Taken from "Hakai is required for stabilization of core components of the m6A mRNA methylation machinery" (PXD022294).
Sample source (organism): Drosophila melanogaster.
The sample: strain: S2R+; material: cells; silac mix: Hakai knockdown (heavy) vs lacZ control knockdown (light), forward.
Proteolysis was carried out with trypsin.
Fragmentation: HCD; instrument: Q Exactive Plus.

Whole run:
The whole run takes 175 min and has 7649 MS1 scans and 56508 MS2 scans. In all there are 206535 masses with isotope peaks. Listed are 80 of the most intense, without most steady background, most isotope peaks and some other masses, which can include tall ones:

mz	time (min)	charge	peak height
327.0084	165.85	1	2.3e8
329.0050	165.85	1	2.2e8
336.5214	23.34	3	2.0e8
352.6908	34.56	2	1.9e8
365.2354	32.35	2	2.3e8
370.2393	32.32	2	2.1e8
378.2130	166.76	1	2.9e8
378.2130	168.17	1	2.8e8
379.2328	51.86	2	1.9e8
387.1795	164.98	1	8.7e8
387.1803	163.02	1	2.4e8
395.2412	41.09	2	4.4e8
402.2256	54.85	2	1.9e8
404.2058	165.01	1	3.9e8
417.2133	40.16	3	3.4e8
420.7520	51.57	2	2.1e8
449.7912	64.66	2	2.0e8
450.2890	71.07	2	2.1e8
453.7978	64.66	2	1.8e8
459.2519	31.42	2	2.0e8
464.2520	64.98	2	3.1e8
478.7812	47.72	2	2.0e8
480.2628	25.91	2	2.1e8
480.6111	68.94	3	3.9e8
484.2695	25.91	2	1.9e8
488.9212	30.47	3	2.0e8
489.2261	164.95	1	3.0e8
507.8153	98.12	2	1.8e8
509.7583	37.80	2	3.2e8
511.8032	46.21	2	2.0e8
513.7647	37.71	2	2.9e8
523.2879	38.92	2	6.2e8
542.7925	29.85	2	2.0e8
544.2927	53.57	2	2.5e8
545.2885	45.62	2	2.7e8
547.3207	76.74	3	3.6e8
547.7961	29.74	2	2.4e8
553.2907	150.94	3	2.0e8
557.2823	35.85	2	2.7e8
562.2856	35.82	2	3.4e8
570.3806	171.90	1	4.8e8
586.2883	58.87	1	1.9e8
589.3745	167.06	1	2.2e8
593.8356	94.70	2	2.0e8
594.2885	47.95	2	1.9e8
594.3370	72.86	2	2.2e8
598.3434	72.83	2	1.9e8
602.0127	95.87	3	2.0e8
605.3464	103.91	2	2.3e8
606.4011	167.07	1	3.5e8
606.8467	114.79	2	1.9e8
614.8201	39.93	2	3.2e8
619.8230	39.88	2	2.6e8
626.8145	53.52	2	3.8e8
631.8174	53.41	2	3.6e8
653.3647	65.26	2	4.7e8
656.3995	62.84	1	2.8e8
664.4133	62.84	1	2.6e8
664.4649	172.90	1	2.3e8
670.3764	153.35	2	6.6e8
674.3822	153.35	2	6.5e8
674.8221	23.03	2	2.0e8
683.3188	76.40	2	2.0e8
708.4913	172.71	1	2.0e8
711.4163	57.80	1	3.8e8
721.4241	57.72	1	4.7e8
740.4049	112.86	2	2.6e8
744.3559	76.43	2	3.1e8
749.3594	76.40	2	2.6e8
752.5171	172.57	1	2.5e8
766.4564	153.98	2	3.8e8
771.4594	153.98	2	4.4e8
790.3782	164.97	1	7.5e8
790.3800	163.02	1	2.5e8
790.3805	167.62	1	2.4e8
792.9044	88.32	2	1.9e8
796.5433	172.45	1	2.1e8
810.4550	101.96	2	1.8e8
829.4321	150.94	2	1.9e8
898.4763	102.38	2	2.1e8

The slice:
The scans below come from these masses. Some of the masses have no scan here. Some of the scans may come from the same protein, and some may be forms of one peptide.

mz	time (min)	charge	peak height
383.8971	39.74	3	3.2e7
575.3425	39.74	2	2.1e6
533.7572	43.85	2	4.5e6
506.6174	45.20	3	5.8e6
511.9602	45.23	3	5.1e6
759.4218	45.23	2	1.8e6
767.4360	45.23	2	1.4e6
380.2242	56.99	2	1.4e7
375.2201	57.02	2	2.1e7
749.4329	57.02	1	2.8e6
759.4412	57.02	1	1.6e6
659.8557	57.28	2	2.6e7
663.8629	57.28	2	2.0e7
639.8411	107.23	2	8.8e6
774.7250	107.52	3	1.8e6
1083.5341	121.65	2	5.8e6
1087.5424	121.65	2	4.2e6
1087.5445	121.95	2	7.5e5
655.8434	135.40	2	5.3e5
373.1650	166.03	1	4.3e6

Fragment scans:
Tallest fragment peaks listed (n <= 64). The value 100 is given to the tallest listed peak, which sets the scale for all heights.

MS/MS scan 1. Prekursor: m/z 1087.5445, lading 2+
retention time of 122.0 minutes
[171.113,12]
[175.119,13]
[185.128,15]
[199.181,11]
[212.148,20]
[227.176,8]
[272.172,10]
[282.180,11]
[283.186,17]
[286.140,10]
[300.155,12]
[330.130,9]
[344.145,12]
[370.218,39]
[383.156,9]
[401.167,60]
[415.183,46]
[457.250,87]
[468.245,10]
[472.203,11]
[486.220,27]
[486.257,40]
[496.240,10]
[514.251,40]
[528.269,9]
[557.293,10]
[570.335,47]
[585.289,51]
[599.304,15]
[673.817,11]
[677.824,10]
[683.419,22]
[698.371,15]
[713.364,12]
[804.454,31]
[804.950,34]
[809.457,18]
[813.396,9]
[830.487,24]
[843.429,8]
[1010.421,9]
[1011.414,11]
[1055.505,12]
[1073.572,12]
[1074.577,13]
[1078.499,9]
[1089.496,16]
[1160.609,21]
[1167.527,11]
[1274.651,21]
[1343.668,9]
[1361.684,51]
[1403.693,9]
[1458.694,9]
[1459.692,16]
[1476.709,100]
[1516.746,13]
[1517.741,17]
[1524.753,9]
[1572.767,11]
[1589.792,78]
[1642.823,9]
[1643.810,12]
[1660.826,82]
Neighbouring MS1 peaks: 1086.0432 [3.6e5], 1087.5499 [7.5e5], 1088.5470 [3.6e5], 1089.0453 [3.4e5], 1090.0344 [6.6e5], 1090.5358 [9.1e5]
Likeliest peptide: AVDDIALDSNSNEFLLSSAGK[+8.0142] - 99%
Fragment ions: b2 171.11, int(IA) 185.13, int(LL-CO) 199.18, y2 212.15, int(LL) 227.18, y3 283.19, b3 286.14, int(DIA) 300.16, int(VDD) 330.13, int(DDI) 344.15, y4 370.22, b4-H2O 383.16, b4 401.17, int(DDIA) 415.18, y5 457.25, a5 486.26, b5-H2O 496.24, b5 514.25, a6 557.29, y6 570.34, b6 585.29, y7 683.42, b7 698.37, b8 813.40, y8 830.49, y10 1073.57, y10 13C 1074.58, y11 1160.61, y12 1274.65, y13-H2O 1343.67, y13 1361.68, y14-H2O 1458.69, y14-NH3 1459.69, y14 1476.71, y15-NH3 1572.77, y15 1589.79, y16-H2O 1642.82, y16-NH3 1643.81, y16 1660.83

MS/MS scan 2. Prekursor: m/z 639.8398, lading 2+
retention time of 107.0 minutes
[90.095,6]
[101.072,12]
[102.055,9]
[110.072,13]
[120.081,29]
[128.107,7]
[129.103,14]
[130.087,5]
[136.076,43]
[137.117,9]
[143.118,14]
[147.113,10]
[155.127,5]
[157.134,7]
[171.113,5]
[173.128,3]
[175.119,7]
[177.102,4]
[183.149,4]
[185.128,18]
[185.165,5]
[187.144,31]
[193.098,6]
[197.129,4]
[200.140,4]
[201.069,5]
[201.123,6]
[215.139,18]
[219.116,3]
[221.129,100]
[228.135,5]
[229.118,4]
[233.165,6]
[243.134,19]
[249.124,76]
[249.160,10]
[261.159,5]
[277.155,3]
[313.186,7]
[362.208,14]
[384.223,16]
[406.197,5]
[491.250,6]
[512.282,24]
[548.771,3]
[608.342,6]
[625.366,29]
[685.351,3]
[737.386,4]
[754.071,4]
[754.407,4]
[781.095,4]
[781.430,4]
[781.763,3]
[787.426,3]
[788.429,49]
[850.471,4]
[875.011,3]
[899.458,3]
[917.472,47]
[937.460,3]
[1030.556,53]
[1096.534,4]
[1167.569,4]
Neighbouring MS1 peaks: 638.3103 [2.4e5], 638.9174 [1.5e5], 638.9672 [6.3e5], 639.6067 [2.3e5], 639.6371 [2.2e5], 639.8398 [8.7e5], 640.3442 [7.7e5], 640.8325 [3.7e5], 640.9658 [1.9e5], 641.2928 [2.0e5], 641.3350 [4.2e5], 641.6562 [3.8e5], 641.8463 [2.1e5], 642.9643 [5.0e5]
Likeliest peptide: TFLEYLQAQR[+10.0083] - 99%
Fragment ions: imm Q 101.07, imm E 102.06, imm F 120.08, imm Y 136.08, y1 185.13, int(LE-CO) 215.14, a2 221.13, int(FL-CO) 233.17, int(LE) 243.13, b2 249.12, int(YL-CO) 249.16, int(FL) 261.16, int(YL) 277.16, y2 313.19, b3 362.21, y3 384.22, int(LEY) 406.20, b4 491.25, y4 512.28, y5-NH3 608.34, y5 625.37, y6 788.43, y7-H2O 899.46, y7 917.47, y8 1030.56

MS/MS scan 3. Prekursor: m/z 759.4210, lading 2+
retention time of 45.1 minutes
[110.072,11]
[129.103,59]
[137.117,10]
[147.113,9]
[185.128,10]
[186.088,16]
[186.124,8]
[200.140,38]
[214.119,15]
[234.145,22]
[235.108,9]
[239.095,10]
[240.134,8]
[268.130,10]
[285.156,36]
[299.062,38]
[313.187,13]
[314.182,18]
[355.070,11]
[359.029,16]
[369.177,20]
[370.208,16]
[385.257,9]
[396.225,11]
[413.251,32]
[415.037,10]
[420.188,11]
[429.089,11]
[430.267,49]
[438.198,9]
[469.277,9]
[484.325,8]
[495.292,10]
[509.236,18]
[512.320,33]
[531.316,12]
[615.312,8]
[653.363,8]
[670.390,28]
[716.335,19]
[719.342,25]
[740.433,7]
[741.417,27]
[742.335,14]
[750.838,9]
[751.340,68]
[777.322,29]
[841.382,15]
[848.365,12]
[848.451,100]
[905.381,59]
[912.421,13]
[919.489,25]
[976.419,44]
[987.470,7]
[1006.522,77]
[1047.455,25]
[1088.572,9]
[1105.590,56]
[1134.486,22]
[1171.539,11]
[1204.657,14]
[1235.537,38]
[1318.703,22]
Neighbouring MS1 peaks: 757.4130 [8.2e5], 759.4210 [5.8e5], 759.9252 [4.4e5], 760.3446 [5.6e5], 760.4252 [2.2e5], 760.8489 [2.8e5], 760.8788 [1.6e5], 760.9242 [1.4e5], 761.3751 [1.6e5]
Likeliest peptide: AKNVVSAPGYTPVSK - 99%
Fragment ions: y1-H2O 129.10, y1 147.11, int(NV-CO) 186.12, b2 200.14, int(NV) 214.12, y2 234.15, int(NVV) 313.19, b3 314.18, a4 385.26, b4-NH3 396.23, b4 413.25, y4 430.27, a5 484.33, b5-NH3 495.29, b5 512.32, y5 531.32, int(PGYTPV) 615.31, b7-NH3 653.36, b7 670.39, y8 848.45, y9 919.49, y10 1006.52, b11 1088.57, y11 1105.59, y12 1204.66, y13 1318.70

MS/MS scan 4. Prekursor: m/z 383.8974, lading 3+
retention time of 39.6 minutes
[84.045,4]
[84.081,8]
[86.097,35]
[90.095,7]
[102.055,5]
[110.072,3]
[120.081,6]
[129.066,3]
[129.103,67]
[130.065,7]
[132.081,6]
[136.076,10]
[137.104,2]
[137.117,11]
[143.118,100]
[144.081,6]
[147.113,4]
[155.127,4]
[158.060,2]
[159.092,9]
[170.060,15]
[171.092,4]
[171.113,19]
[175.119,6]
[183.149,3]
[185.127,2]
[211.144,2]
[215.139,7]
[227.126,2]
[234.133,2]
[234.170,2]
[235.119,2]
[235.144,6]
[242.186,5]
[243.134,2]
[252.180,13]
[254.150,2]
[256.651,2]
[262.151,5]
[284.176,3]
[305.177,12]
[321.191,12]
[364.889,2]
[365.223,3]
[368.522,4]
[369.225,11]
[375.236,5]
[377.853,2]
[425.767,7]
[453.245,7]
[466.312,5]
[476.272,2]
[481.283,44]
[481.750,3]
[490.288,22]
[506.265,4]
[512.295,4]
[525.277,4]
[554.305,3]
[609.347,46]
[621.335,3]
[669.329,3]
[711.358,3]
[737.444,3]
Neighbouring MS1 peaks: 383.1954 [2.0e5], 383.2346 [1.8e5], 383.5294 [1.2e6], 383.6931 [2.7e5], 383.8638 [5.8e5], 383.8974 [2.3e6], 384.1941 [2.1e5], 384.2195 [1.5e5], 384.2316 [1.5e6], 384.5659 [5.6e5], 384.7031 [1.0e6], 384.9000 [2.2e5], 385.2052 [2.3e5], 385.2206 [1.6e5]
Likeliest peptide: GIELKPHISR - 99%
Fragment ions: imm E-H2O 84.05, imm K-NH3 84.08, imm L/I 86.10, imm E 102.06, imm H 110.07, a2 143.12, b2 171.11, y1 175.12, int(IE-CO) 215.14, int(PH) 235.12, int(LK) 242.19, int(IE) 243.13, y4²⁺ 256.65, y2 262.15, y5²⁺ 305.18, y9³⁺ 364.89, y9³⁺ 13C 365.22, y6²⁺ 369.23, y3 375.24, y7²⁺ 425.77, y8-H2O²⁺ 481.28, y8²⁺ 490.29, y4 512.30, y5 609.35, y6 737.44

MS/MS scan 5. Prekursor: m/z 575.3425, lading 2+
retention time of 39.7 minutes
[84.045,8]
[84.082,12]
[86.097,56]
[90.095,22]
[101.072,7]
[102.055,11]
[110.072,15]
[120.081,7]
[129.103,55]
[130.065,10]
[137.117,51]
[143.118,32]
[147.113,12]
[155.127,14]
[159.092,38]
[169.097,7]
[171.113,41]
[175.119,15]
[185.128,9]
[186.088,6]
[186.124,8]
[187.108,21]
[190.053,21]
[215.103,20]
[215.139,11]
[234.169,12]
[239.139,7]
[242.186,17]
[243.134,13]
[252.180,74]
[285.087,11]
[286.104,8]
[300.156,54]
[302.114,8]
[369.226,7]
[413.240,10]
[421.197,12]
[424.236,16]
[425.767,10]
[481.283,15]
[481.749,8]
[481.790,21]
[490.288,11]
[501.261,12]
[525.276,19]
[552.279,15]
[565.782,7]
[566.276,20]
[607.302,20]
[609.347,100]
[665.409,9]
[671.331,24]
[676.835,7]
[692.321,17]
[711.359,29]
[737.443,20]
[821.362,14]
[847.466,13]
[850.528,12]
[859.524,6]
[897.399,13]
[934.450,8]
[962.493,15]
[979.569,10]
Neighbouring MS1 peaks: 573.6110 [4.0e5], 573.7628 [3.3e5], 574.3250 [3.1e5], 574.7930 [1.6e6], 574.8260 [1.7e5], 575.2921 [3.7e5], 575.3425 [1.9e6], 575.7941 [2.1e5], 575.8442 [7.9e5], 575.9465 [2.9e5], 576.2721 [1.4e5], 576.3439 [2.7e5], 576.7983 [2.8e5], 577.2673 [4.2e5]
Same neutral mass as scan 4, at another charge and at about the same time. Recurring here: scan 4's b2, y1, y5, y6, y6²⁺, y7²⁺ and y8²⁺.
Likeliest peptide: GIELKPHISR - 98%
Fragment ions: imm E-H2O 84.05, imm K-NH3 84.08, imm L/I 86.10, imm E 102.06, imm H 110.07, a2 143.12, b2 171.11, y1 175.12, b3 300.16, y6²⁺ 369.23, b4 413.24, y7²⁺ 425.77, y8-H2O²⁺ 481.28, y8²⁺ 490.29, y5 609.35, y6 737.44, y7 850.53, y8 979.57

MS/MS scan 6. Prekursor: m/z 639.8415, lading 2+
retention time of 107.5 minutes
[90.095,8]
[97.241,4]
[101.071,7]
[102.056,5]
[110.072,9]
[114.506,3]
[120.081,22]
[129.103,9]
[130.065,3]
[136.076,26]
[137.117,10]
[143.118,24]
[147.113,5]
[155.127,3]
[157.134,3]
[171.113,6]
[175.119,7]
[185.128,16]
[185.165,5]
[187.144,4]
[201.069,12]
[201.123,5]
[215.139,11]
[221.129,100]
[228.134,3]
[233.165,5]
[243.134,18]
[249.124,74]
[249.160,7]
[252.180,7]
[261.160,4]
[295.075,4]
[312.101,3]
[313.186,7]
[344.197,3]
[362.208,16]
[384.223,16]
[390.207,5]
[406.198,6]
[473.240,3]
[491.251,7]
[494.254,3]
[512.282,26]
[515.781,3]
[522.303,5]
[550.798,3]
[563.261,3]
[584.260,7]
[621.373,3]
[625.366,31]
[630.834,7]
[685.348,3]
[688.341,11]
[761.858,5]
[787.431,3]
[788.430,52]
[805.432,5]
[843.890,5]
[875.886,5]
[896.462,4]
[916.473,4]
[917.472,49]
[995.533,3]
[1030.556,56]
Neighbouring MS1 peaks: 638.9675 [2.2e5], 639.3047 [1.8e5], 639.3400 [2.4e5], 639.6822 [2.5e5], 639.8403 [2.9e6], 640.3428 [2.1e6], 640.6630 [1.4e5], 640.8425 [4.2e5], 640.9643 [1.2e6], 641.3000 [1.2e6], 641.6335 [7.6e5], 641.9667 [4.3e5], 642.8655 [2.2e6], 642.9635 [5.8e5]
The same precursor as scan 2 and at about the same time. The peaks in common include that scan's y1, y2, y3, y4, y5, y6, y7 and y8.
Likeliest peptide: TFLEYLQAQR[+10.0083] - 99%
Fragment ions: imm Q 101.07, imm E 102.06, imm F 120.08, imm Y 136.08, y1 185.13, int(LE-CO) 215.14, a2 221.13, int(FL-CO) 233.17, int(LE) 243.13, b2 249.12, int(FL) 261.16, y2 313.19, b3-H2O 344.20, b3 362.21, y3 384.22, int(LEY) 406.20, b4-H2O 473.24, b4 491.25, y4 512.28, y8²⁺ 515.78, y5 625.37, precursor-H2O²⁺ 630.83, y6 788.43, y7 917.47, y8 1030.56

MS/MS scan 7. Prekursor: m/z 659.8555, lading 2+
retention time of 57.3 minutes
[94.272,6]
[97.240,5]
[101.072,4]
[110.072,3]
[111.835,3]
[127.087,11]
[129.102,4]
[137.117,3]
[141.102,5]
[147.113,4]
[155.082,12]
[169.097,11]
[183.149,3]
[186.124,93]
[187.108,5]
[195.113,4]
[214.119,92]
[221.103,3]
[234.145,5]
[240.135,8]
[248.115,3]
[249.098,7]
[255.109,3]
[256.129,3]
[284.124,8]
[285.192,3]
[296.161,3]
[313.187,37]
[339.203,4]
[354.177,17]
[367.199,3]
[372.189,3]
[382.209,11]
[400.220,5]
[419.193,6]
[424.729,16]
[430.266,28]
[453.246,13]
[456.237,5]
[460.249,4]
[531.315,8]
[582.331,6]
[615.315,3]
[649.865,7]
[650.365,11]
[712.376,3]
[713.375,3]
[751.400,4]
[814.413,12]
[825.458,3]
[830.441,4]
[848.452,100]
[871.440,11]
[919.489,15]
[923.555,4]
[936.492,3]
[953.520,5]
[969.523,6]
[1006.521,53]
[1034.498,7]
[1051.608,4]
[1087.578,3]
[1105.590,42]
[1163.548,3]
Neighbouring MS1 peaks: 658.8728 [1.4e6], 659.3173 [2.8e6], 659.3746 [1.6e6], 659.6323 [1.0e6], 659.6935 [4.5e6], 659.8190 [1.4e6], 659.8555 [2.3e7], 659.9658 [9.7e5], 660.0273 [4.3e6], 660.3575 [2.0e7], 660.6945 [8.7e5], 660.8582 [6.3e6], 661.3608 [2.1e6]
Against scan 3, the neutral mass is about 199.13 Da lighter. Recurring here: scan 3's y1, y2, y4, y5, y8, y9, y10 and y11. Moved by the same mass: scan 3's b4 to 214.12 (b2 here), b5 to 313.19 (b3 here).
Likeliest peptide: NVVSAPGYTPVSK - 99%
Fragment ions: int(PG-CO) 127.09, y1-H2O 129.10, int(AP-CO) 141.10, y1 147.11, int(PG) 155.08, int(AP) 169.10, a2 186.12, int(VS) 187.11, b2 214.12, y2 234.15, int(SAP) 256.13, a3 285.19, b3-NH3 296.16, b3 313.19, y7-H2O²⁺ 367.20, b4-H2O 382.21, b4 400.22, int(PGYT) 419.19, y8²⁺ 424.73, y4 430.27, b5-H2O 453.25, y9²⁺ 460.25, y5 531.32, int(PGYTPV) 615.32, y7 751.40, y8-H2O 830.44, y8 848.45, y9 919.49, y10 1006.52, y11-H2O 1087.58, y11 1105.59
Probable second peptide in the scan: KPM[+15.9949]VVQDPIQLNHNVTK (3+, m/z 659.69): y6 712.38, b7 814.41, y7 825.46, y8 953.52

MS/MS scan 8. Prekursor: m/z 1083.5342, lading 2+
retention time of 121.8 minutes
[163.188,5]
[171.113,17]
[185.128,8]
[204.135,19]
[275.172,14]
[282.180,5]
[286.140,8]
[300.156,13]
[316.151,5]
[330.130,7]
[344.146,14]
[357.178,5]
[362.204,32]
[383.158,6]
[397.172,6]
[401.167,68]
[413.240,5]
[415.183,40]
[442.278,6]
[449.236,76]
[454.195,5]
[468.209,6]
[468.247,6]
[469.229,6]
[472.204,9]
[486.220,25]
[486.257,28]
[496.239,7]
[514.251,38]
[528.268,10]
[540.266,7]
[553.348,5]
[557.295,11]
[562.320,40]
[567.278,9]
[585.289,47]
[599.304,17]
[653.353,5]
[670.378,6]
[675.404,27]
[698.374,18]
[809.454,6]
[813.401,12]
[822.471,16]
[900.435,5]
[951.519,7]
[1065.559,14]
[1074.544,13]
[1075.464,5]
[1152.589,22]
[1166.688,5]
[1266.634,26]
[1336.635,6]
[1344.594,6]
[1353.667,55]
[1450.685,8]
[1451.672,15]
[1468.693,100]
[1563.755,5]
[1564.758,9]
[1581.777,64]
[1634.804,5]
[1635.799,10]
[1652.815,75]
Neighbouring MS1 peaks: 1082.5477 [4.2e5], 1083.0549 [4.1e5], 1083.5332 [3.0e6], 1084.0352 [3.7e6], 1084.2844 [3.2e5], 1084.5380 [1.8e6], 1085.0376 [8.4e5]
Against scan 1, this peptide measures about 8.02 Da lighter. The peaks in common include that scan's b2, b3, b4, b5, b6, b7 and b8. Shifted by that mass: scan 1's y2 to 204.14, y3 to 275.17, y4 to 362.20, y5 to 449.24, y6 to 562.32.
Likeliest peptide: AVDDIALDSNSNEFLLSSAGK - 99%
Fragment ions: b2 171.11, int(IA) 185.13, y2 204.14, y3 275.17, b3 286.14, int(DIA) 300.16, int(LDS) 316.15, int(VDD) 330.13, int(DDI) 344.15, y4 362.20, b4-H2O 383.16, b4 401.17, int(DIAL) 413.24, int(DDIA) 415.18, y5 449.24, a5 486.26, b5-H2O 496.24, b5 514.25, a6 557.30, y6 562.32, b6-H2O 567.28, b6 585.29, a7 670.38, y7 675.40, b7 698.37, b8 813.40, y8 822.47, b9 900.44, y9 951.52, y10 1065.56, y11 1152.59, y12 1266.63, y13-NH3 1336.64, b13 1344.59, y13 1353.67, y14-H2O 1450.69, y14-NH3 1451.67, y14 1468.69, y15-H2O 1563.76, y15-NH3 1564.76, y15 1581.78, y16-H2O 1634.80, y16-NH3 1635.80, y16 1652.82

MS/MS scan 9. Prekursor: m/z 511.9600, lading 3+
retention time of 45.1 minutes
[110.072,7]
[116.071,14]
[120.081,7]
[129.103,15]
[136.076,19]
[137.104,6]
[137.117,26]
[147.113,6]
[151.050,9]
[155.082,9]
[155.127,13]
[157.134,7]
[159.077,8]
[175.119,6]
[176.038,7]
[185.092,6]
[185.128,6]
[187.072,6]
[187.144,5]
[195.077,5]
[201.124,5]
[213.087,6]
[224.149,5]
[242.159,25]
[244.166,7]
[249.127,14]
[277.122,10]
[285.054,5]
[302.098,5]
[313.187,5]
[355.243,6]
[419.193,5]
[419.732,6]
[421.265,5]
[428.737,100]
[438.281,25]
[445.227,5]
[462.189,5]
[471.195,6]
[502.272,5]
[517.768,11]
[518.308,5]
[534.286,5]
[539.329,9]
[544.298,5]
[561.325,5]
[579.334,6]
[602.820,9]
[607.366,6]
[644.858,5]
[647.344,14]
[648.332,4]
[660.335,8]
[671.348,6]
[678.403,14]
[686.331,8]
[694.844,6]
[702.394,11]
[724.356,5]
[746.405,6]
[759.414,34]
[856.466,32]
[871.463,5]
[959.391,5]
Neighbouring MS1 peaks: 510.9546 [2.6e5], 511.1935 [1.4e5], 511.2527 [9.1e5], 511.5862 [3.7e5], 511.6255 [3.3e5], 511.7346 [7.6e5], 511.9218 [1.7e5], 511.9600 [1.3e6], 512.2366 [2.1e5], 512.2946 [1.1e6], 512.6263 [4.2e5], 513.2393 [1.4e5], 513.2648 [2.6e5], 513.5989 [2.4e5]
Likeliest peptide: AK[+8.0142]NVVSAPGYTPVSK[+8.0142] - 99%
Fragment ions: imm Y 136.08, y1-H2O 137.12, int(PG) 155.08, y1 155.13, int(SA) 159.08, y2-H2O 224.15, y2 242.16, int(NVV) 313.19, int(PGYT) 419.19, y8-H2O²⁺ 419.73, b4 421.27, y8²⁺ 428.74, y4 438.28, y5 539.33, b6 607.37, b7 678.40, y6 702.39, y7 759.41, y8 856.47

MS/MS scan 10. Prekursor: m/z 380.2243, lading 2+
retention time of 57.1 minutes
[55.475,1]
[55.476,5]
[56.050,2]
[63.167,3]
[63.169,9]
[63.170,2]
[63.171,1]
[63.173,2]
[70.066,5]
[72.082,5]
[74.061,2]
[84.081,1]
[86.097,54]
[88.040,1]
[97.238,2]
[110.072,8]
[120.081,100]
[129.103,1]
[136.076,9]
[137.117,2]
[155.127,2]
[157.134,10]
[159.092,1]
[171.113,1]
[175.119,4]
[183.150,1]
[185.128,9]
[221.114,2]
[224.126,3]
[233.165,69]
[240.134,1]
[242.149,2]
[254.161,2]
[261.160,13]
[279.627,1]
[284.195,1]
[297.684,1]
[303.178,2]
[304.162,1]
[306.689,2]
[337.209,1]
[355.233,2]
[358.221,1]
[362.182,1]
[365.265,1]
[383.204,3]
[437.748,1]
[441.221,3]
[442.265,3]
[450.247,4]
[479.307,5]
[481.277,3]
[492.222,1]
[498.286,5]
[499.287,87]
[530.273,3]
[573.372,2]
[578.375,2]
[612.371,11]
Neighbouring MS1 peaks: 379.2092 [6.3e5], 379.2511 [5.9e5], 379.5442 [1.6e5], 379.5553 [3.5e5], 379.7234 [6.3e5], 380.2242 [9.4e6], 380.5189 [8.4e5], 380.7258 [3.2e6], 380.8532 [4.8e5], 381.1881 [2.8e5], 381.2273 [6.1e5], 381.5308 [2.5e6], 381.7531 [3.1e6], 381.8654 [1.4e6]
Likeliest peptide: FLGSLGR[+10.0083] - 99%
Fragment ions: imm L/I 86.10, imm F 120.08, int(LG) 171.11, y1 185.13, a2 233.17, y2 242.15, b2 261.16, y6-H2O²⁺ 297.68, y6²⁺ 306.69, y3 355.23, y4 442.27, y5-H2O 481.28, y5 499.29, y6 612.37

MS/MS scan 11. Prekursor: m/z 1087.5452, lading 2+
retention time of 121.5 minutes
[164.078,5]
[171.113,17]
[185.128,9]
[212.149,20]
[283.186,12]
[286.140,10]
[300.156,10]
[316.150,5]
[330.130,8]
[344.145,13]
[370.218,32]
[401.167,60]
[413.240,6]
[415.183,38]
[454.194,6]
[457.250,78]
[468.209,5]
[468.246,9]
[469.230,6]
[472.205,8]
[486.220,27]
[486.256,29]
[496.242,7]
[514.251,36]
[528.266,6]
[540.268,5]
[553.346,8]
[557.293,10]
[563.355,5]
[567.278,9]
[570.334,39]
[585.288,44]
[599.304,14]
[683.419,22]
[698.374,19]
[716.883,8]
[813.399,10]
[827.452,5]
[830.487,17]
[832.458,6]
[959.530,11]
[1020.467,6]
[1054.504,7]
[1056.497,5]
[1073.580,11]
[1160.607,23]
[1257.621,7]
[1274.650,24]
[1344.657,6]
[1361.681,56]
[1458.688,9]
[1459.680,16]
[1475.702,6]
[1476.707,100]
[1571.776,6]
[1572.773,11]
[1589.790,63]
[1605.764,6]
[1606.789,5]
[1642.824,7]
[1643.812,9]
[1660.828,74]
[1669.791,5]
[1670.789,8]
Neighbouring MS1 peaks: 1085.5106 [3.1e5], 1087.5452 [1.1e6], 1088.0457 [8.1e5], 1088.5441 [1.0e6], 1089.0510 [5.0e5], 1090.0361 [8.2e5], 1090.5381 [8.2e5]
Same precursor as scan 1 and at about the same time. The peaks in common include that scan's y8, y10, y11, y12, y13, y14, y15 and y16.
Likeliest peptide: AVDDIALDSNSNEFLLSSAGK[+8.0142] - 99%
Fragment ions: b2 171.11, int(IA) 185.13, y2 212.15, y3 283.19, b3 286.14, int(DIA) 300.16, int(LDS) 316.15, int(VDD) 330.13, int(DDI) 344.15, y4 370.22, b4 401.17, int(DIAL) 413.24, int(DDIA) 415.18, y5 457.25, a5 486.26, b5-H2O 496.24, b5 514.25, a6 557.29, b6-H2O 567.28, y6 570.33, b6 585.29, y7 683.42, b7 698.37, b8 813.40, y8 830.49, y9 959.53, y10 1073.58, y11 1160.61, y12-NH3 1257.62, y12 1274.65, y13-NH3 1344.66, y13 1361.68, y14-H2O 1458.69, y14-NH3 1459.68, y14 1476.71, y15-H2O 1571.78, y15-NH3 1572.77, y15 1589.79, y16-H2O 1642.82, y16-NH3 1643.81, y16 1660.83

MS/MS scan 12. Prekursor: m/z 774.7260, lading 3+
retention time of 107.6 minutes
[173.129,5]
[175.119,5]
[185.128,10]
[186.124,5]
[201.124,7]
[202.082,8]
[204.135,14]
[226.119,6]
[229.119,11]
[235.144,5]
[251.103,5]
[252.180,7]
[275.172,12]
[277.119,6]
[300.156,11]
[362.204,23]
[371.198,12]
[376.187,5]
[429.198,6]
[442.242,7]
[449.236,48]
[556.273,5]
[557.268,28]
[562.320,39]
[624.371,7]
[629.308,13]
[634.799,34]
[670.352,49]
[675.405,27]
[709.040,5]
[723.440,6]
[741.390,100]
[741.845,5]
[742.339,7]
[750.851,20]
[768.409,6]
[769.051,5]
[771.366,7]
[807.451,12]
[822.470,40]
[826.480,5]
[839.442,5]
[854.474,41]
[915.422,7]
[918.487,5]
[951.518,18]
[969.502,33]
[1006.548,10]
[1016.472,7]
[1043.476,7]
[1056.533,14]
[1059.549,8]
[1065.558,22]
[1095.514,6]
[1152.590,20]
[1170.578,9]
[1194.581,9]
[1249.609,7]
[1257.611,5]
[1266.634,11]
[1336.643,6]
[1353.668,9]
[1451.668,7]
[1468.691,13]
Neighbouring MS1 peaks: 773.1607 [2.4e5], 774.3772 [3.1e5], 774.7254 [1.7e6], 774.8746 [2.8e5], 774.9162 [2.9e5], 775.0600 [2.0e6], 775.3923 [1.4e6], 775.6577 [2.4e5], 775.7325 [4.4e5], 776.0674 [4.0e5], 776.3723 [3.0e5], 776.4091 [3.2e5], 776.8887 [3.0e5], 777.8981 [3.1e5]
Against scan 8, this peptide measures about 156.10 Da heavier. Shared peaks include scan 8's y7, y8, y9, y10, y11, y12, y13 and y14. Moved by the same mass: scan 8's b3 to 442.24 (b4 here), b4 to 557.27 (b5 here), b5 to 670.35 (b6 here), b6 to 741.39 (b7 here), b7 to 854.47 (b8 here).
Likeliest peptide: RAVDDIALDSNSNEFLLSSAGK - 99%
Fragment ions: int(LS-CO) 173.13, int(IA) 185.13, y2-H2O 186.12, int(LS) 201.12, int(SN) 202.08, y2 204.14, int(DI) 229.12, y3 275.17, int(EF) 277.12, int(DIA) 300.16, y4 362.20, b7²⁺ 371.20, b4 442.24, y5 449.24, b5 557.27, y6 562.32, b12²⁺ 629.31, b6 670.35, y7 675.41, b7 741.39, b14-H2O²⁺ 741.85, b14-NH3²⁺ 742.34, b14²⁺ 750.85, precursor-NH3³⁺ 769.05, y8 822.47, a8 826.48, b8 854.47, y9 951.52, b9 969.50, b10 1056.53, y10 1065.56, y11 1152.59, b11 1170.58, y12-NH3 1249.61, b12 1257.61, y12 1266.63, y13-NH3 1336.64, y13 1353.67, y14-NH3 1451.67, y14 1468.69

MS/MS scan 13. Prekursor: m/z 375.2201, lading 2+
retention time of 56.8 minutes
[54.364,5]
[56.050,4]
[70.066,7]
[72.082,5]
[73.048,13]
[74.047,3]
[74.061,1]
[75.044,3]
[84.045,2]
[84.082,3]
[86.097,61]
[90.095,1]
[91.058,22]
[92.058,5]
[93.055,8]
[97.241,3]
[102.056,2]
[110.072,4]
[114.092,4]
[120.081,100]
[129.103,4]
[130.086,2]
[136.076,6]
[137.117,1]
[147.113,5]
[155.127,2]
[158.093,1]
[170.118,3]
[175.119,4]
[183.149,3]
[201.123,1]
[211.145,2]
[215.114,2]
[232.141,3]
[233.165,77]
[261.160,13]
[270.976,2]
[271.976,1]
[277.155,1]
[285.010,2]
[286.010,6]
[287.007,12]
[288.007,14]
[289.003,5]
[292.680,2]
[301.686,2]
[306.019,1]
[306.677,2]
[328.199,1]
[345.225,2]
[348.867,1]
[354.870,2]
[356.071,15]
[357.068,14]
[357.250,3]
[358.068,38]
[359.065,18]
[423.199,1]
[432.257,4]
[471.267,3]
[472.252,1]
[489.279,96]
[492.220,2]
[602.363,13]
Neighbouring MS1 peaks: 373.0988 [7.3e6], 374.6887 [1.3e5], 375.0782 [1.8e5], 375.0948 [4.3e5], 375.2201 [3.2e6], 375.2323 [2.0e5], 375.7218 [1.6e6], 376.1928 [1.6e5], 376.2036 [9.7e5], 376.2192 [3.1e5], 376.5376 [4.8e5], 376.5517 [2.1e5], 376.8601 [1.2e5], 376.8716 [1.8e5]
Relative to scan 10, this peptide measures about 10.01 Da lighter. Recurring here: scan 10's b2. Shifted by that mass: scan 10's y1 to 175.12, y2 to 232.14, y3 to 345.23, y4 to 432.26, y5 to 489.28.
Likeliest peptide: FLGSLGR - 99%
Fragment ions: imm L/I 86.10, imm F 120.08, y1-NH3 158.09, y1 175.12, int(SL) 201.12, y2-NH3 215.11, y2 232.14, a2 233.17, b2 261.16, y6-H2O²⁺ 292.68, y6²⁺ 301.69, y3-NH3 328.20, y3 345.23, y4 432.26, y5-H2O 471.27, y5-NH3 472.25, y5 489.28, y6 602.36

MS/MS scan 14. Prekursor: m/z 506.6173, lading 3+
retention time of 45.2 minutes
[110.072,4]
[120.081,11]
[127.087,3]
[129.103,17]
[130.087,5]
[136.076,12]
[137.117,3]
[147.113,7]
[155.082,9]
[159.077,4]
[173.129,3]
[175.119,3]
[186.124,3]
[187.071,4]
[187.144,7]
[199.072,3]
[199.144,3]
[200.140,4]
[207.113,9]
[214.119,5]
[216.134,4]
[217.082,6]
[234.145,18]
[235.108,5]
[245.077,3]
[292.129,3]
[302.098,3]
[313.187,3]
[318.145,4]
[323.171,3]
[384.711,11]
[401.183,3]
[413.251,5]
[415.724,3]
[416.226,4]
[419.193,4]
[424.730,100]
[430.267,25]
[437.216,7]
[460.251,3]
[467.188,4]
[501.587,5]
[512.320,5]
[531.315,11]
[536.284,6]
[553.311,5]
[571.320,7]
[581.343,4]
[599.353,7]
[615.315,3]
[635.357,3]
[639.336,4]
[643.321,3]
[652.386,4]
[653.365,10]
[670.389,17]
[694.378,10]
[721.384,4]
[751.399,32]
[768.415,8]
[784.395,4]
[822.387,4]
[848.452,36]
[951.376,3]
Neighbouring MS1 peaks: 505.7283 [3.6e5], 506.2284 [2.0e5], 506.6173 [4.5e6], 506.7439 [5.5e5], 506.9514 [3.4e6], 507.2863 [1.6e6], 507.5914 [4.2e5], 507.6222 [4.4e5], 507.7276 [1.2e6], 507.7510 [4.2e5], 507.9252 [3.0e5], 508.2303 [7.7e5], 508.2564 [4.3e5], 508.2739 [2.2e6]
Same neutral mass as scan 3, at another charge and at about the same time. Shared peaks include that scan's b4, b5, b7, y1, y2, y4, y5 and y8.
Likeliest peptide: AKNVVSAPGYTPVSK - 99%
Fragment ions: int(PG-CO) 127.09, y1-H2O 129.10, y1-NH3 130.09, imm Y 136.08, y1 147.11, int(PG) 155.08, int(SA) 159.08, int(NV-CO) 186.12, int(VV) 199.14, b2 200.14, int(NV) 214.12, y2-H2O 216.13, y2 234.15, int(NVV) 313.19, int(PGY) 318.15, b4 413.25, y8-H2O²⁺ 415.72, int(PGYT) 419.19, y8²⁺ 424.73, y4 430.27, y9²⁺ 460.25, b5 512.32, y5 531.32, b6-H2O 581.34, b6 599.35, int(PGYTPV) 615.32, b7-NH3 653.37, b7 670.39, y6 694.38, y7 751.40, y8 848.45

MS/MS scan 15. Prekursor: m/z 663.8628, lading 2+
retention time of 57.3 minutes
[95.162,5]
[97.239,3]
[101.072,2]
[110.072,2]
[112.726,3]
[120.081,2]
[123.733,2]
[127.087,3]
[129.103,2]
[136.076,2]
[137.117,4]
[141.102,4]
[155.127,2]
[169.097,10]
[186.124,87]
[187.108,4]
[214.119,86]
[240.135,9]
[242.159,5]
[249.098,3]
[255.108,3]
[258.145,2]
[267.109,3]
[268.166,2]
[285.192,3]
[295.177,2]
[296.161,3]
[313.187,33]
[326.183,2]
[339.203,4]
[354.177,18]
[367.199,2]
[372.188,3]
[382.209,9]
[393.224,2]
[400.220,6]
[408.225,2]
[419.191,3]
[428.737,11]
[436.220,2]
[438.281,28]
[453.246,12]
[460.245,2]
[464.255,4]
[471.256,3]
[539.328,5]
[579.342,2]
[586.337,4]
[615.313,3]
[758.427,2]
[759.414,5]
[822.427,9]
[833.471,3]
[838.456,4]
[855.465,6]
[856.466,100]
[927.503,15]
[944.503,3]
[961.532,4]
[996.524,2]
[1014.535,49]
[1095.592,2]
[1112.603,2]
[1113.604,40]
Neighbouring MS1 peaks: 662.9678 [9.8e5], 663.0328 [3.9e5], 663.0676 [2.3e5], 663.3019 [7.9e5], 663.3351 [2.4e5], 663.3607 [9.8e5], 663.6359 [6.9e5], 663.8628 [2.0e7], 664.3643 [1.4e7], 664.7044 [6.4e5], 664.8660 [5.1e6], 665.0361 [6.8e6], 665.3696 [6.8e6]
Against scan 7, the neutral mass is about 8.01 Da heavier. Recurring here: scan 7's b2, b3 and b4. Moved by the same mass: scan 7's y1 to 155.13, y2 to 242.16, y4 to 438.28, y5 to 539.33, y7 to 759.41.
Likeliest peptide: NVVSAPGYTPVSK[+8.0142] - 99%
Fragment ions: imm Y 136.08, y1-H2O 137.12, int(AP-CO) 141.10, y1 155.13, int(AP) 169.10, a2 186.12, int(VS) 187.11, b2 214.12, int(VSA-H2O) 240.14, y2 242.16, int(VSA) 258.15, a3 285.19, b3-H2O 295.18, b3-NH3 296.16, b3 313.19, b4-H2O 382.21, b4 400.22, int(PGYT) 419.19, y8²⁺ 428.74, y4 438.28, b5-H2O 453.25, y9²⁺ 464.26, b5 471.26, y5 539.33, int(PGYTPV) 615.31, y7 759.41, y8-H2O 838.46, y8 856.47, y9 927.50, y10-H2O 996.52, y10 1014.54, y11-H2O 1095.59, y11 1113.60

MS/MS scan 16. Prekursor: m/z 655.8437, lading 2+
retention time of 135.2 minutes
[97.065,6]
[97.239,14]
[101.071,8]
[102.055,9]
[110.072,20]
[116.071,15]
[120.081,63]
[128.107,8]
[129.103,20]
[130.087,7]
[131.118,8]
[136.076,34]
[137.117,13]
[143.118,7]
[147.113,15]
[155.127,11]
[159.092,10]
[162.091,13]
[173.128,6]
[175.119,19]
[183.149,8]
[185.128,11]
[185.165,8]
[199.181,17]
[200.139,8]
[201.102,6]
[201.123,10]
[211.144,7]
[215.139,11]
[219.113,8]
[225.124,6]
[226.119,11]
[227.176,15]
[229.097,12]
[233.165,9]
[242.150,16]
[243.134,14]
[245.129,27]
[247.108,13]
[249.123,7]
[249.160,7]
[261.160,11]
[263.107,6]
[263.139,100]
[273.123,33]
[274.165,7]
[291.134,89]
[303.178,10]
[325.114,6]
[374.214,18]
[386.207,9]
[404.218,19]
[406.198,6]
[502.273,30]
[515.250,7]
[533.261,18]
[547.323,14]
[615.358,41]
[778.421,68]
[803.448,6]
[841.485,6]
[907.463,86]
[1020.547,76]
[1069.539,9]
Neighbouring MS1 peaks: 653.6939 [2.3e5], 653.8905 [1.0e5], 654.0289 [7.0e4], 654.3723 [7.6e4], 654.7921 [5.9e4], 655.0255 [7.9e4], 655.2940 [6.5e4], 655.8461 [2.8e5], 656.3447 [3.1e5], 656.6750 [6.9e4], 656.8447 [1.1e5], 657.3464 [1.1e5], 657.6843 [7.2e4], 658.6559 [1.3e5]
Likeliest peptide: [+42.0106]-TFLEYLQAQR - 75%
Fragment ions: imm Q 101.07, imm E 102.06, a1 116.07, imm F 120.08, imm Y 136.08, y1 175.12, int(LE-CO) 215.14, int(LE-H2O) 225.12, int(FL-CO) 233.17, int(LQ) 242.15, int(LE) 243.13, int(FL) 261.16, a2 263.14, b2-H2O 273.12, b2 291.13, y2 303.18, y3 374.21, b3-H2O 386.21, b3 404.22, int(LEY) 406.20, y4 502.27, b4-H2O 515.25, b4 533.26, y5 615.36, y6 778.42, y7 907.46, y8 1020.55

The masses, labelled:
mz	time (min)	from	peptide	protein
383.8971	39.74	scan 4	GIELKPHISR	Rep
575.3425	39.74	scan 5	GIELKPHISR	Rep
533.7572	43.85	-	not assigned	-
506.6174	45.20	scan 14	AKNVVSAPGYTPVSK	Rep
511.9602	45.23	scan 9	AK[+8.0142]NVVSAPGYTPVSK[+8.0142]	Rep
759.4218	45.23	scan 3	AKNVVSAPGYTPVSK	Rep
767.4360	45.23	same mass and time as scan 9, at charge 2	AK[+8.0142]NVVSAPGYTPVSK[+8.0142]	Rep
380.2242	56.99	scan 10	FLGSLGR[+10.0083]	Rep
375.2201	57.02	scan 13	FLGSLGR	Rep
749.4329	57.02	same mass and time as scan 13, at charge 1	FLGSLGR	Rep
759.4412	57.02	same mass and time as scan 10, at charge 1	FLGSLGR[+10.0083]	Rep
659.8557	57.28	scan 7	NVVSAPGYTPVSK	Rep
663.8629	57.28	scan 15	NVVSAPGYTPVSK[+8.0142]	Rep
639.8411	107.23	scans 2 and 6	TFLEYLQAQR[+10.0083]	Rep
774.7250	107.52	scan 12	RAVDDIALDSNSNEFLLSSAGK	Rep
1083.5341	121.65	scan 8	AVDDIALDSNSNEFLLSSAGK	Rep
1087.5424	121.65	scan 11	AVDDIALDSNSNEFLLSSAGK[+8.0142]	Rep
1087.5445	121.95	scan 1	AVDDIALDSNSNEFLLSSAGK[+8.0142]	Rep
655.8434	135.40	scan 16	[+42.0106]-TFLEYLQAQR (uncertain)	Rep, if the peptide is right
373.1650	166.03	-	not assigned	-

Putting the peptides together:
- Scans 1, 2, 3, 4, 5, 6, 7, 8, 9, 10, 11, 12, 13, 14 and 15: 7 peptides of Rab proteins geranylgeranyltransferase component A (Rep, Q9V8W3). These scans cover residues 196-205, 237-243, 278-299 and 303-327 of its 511 residues. Scan 16 may belong here too.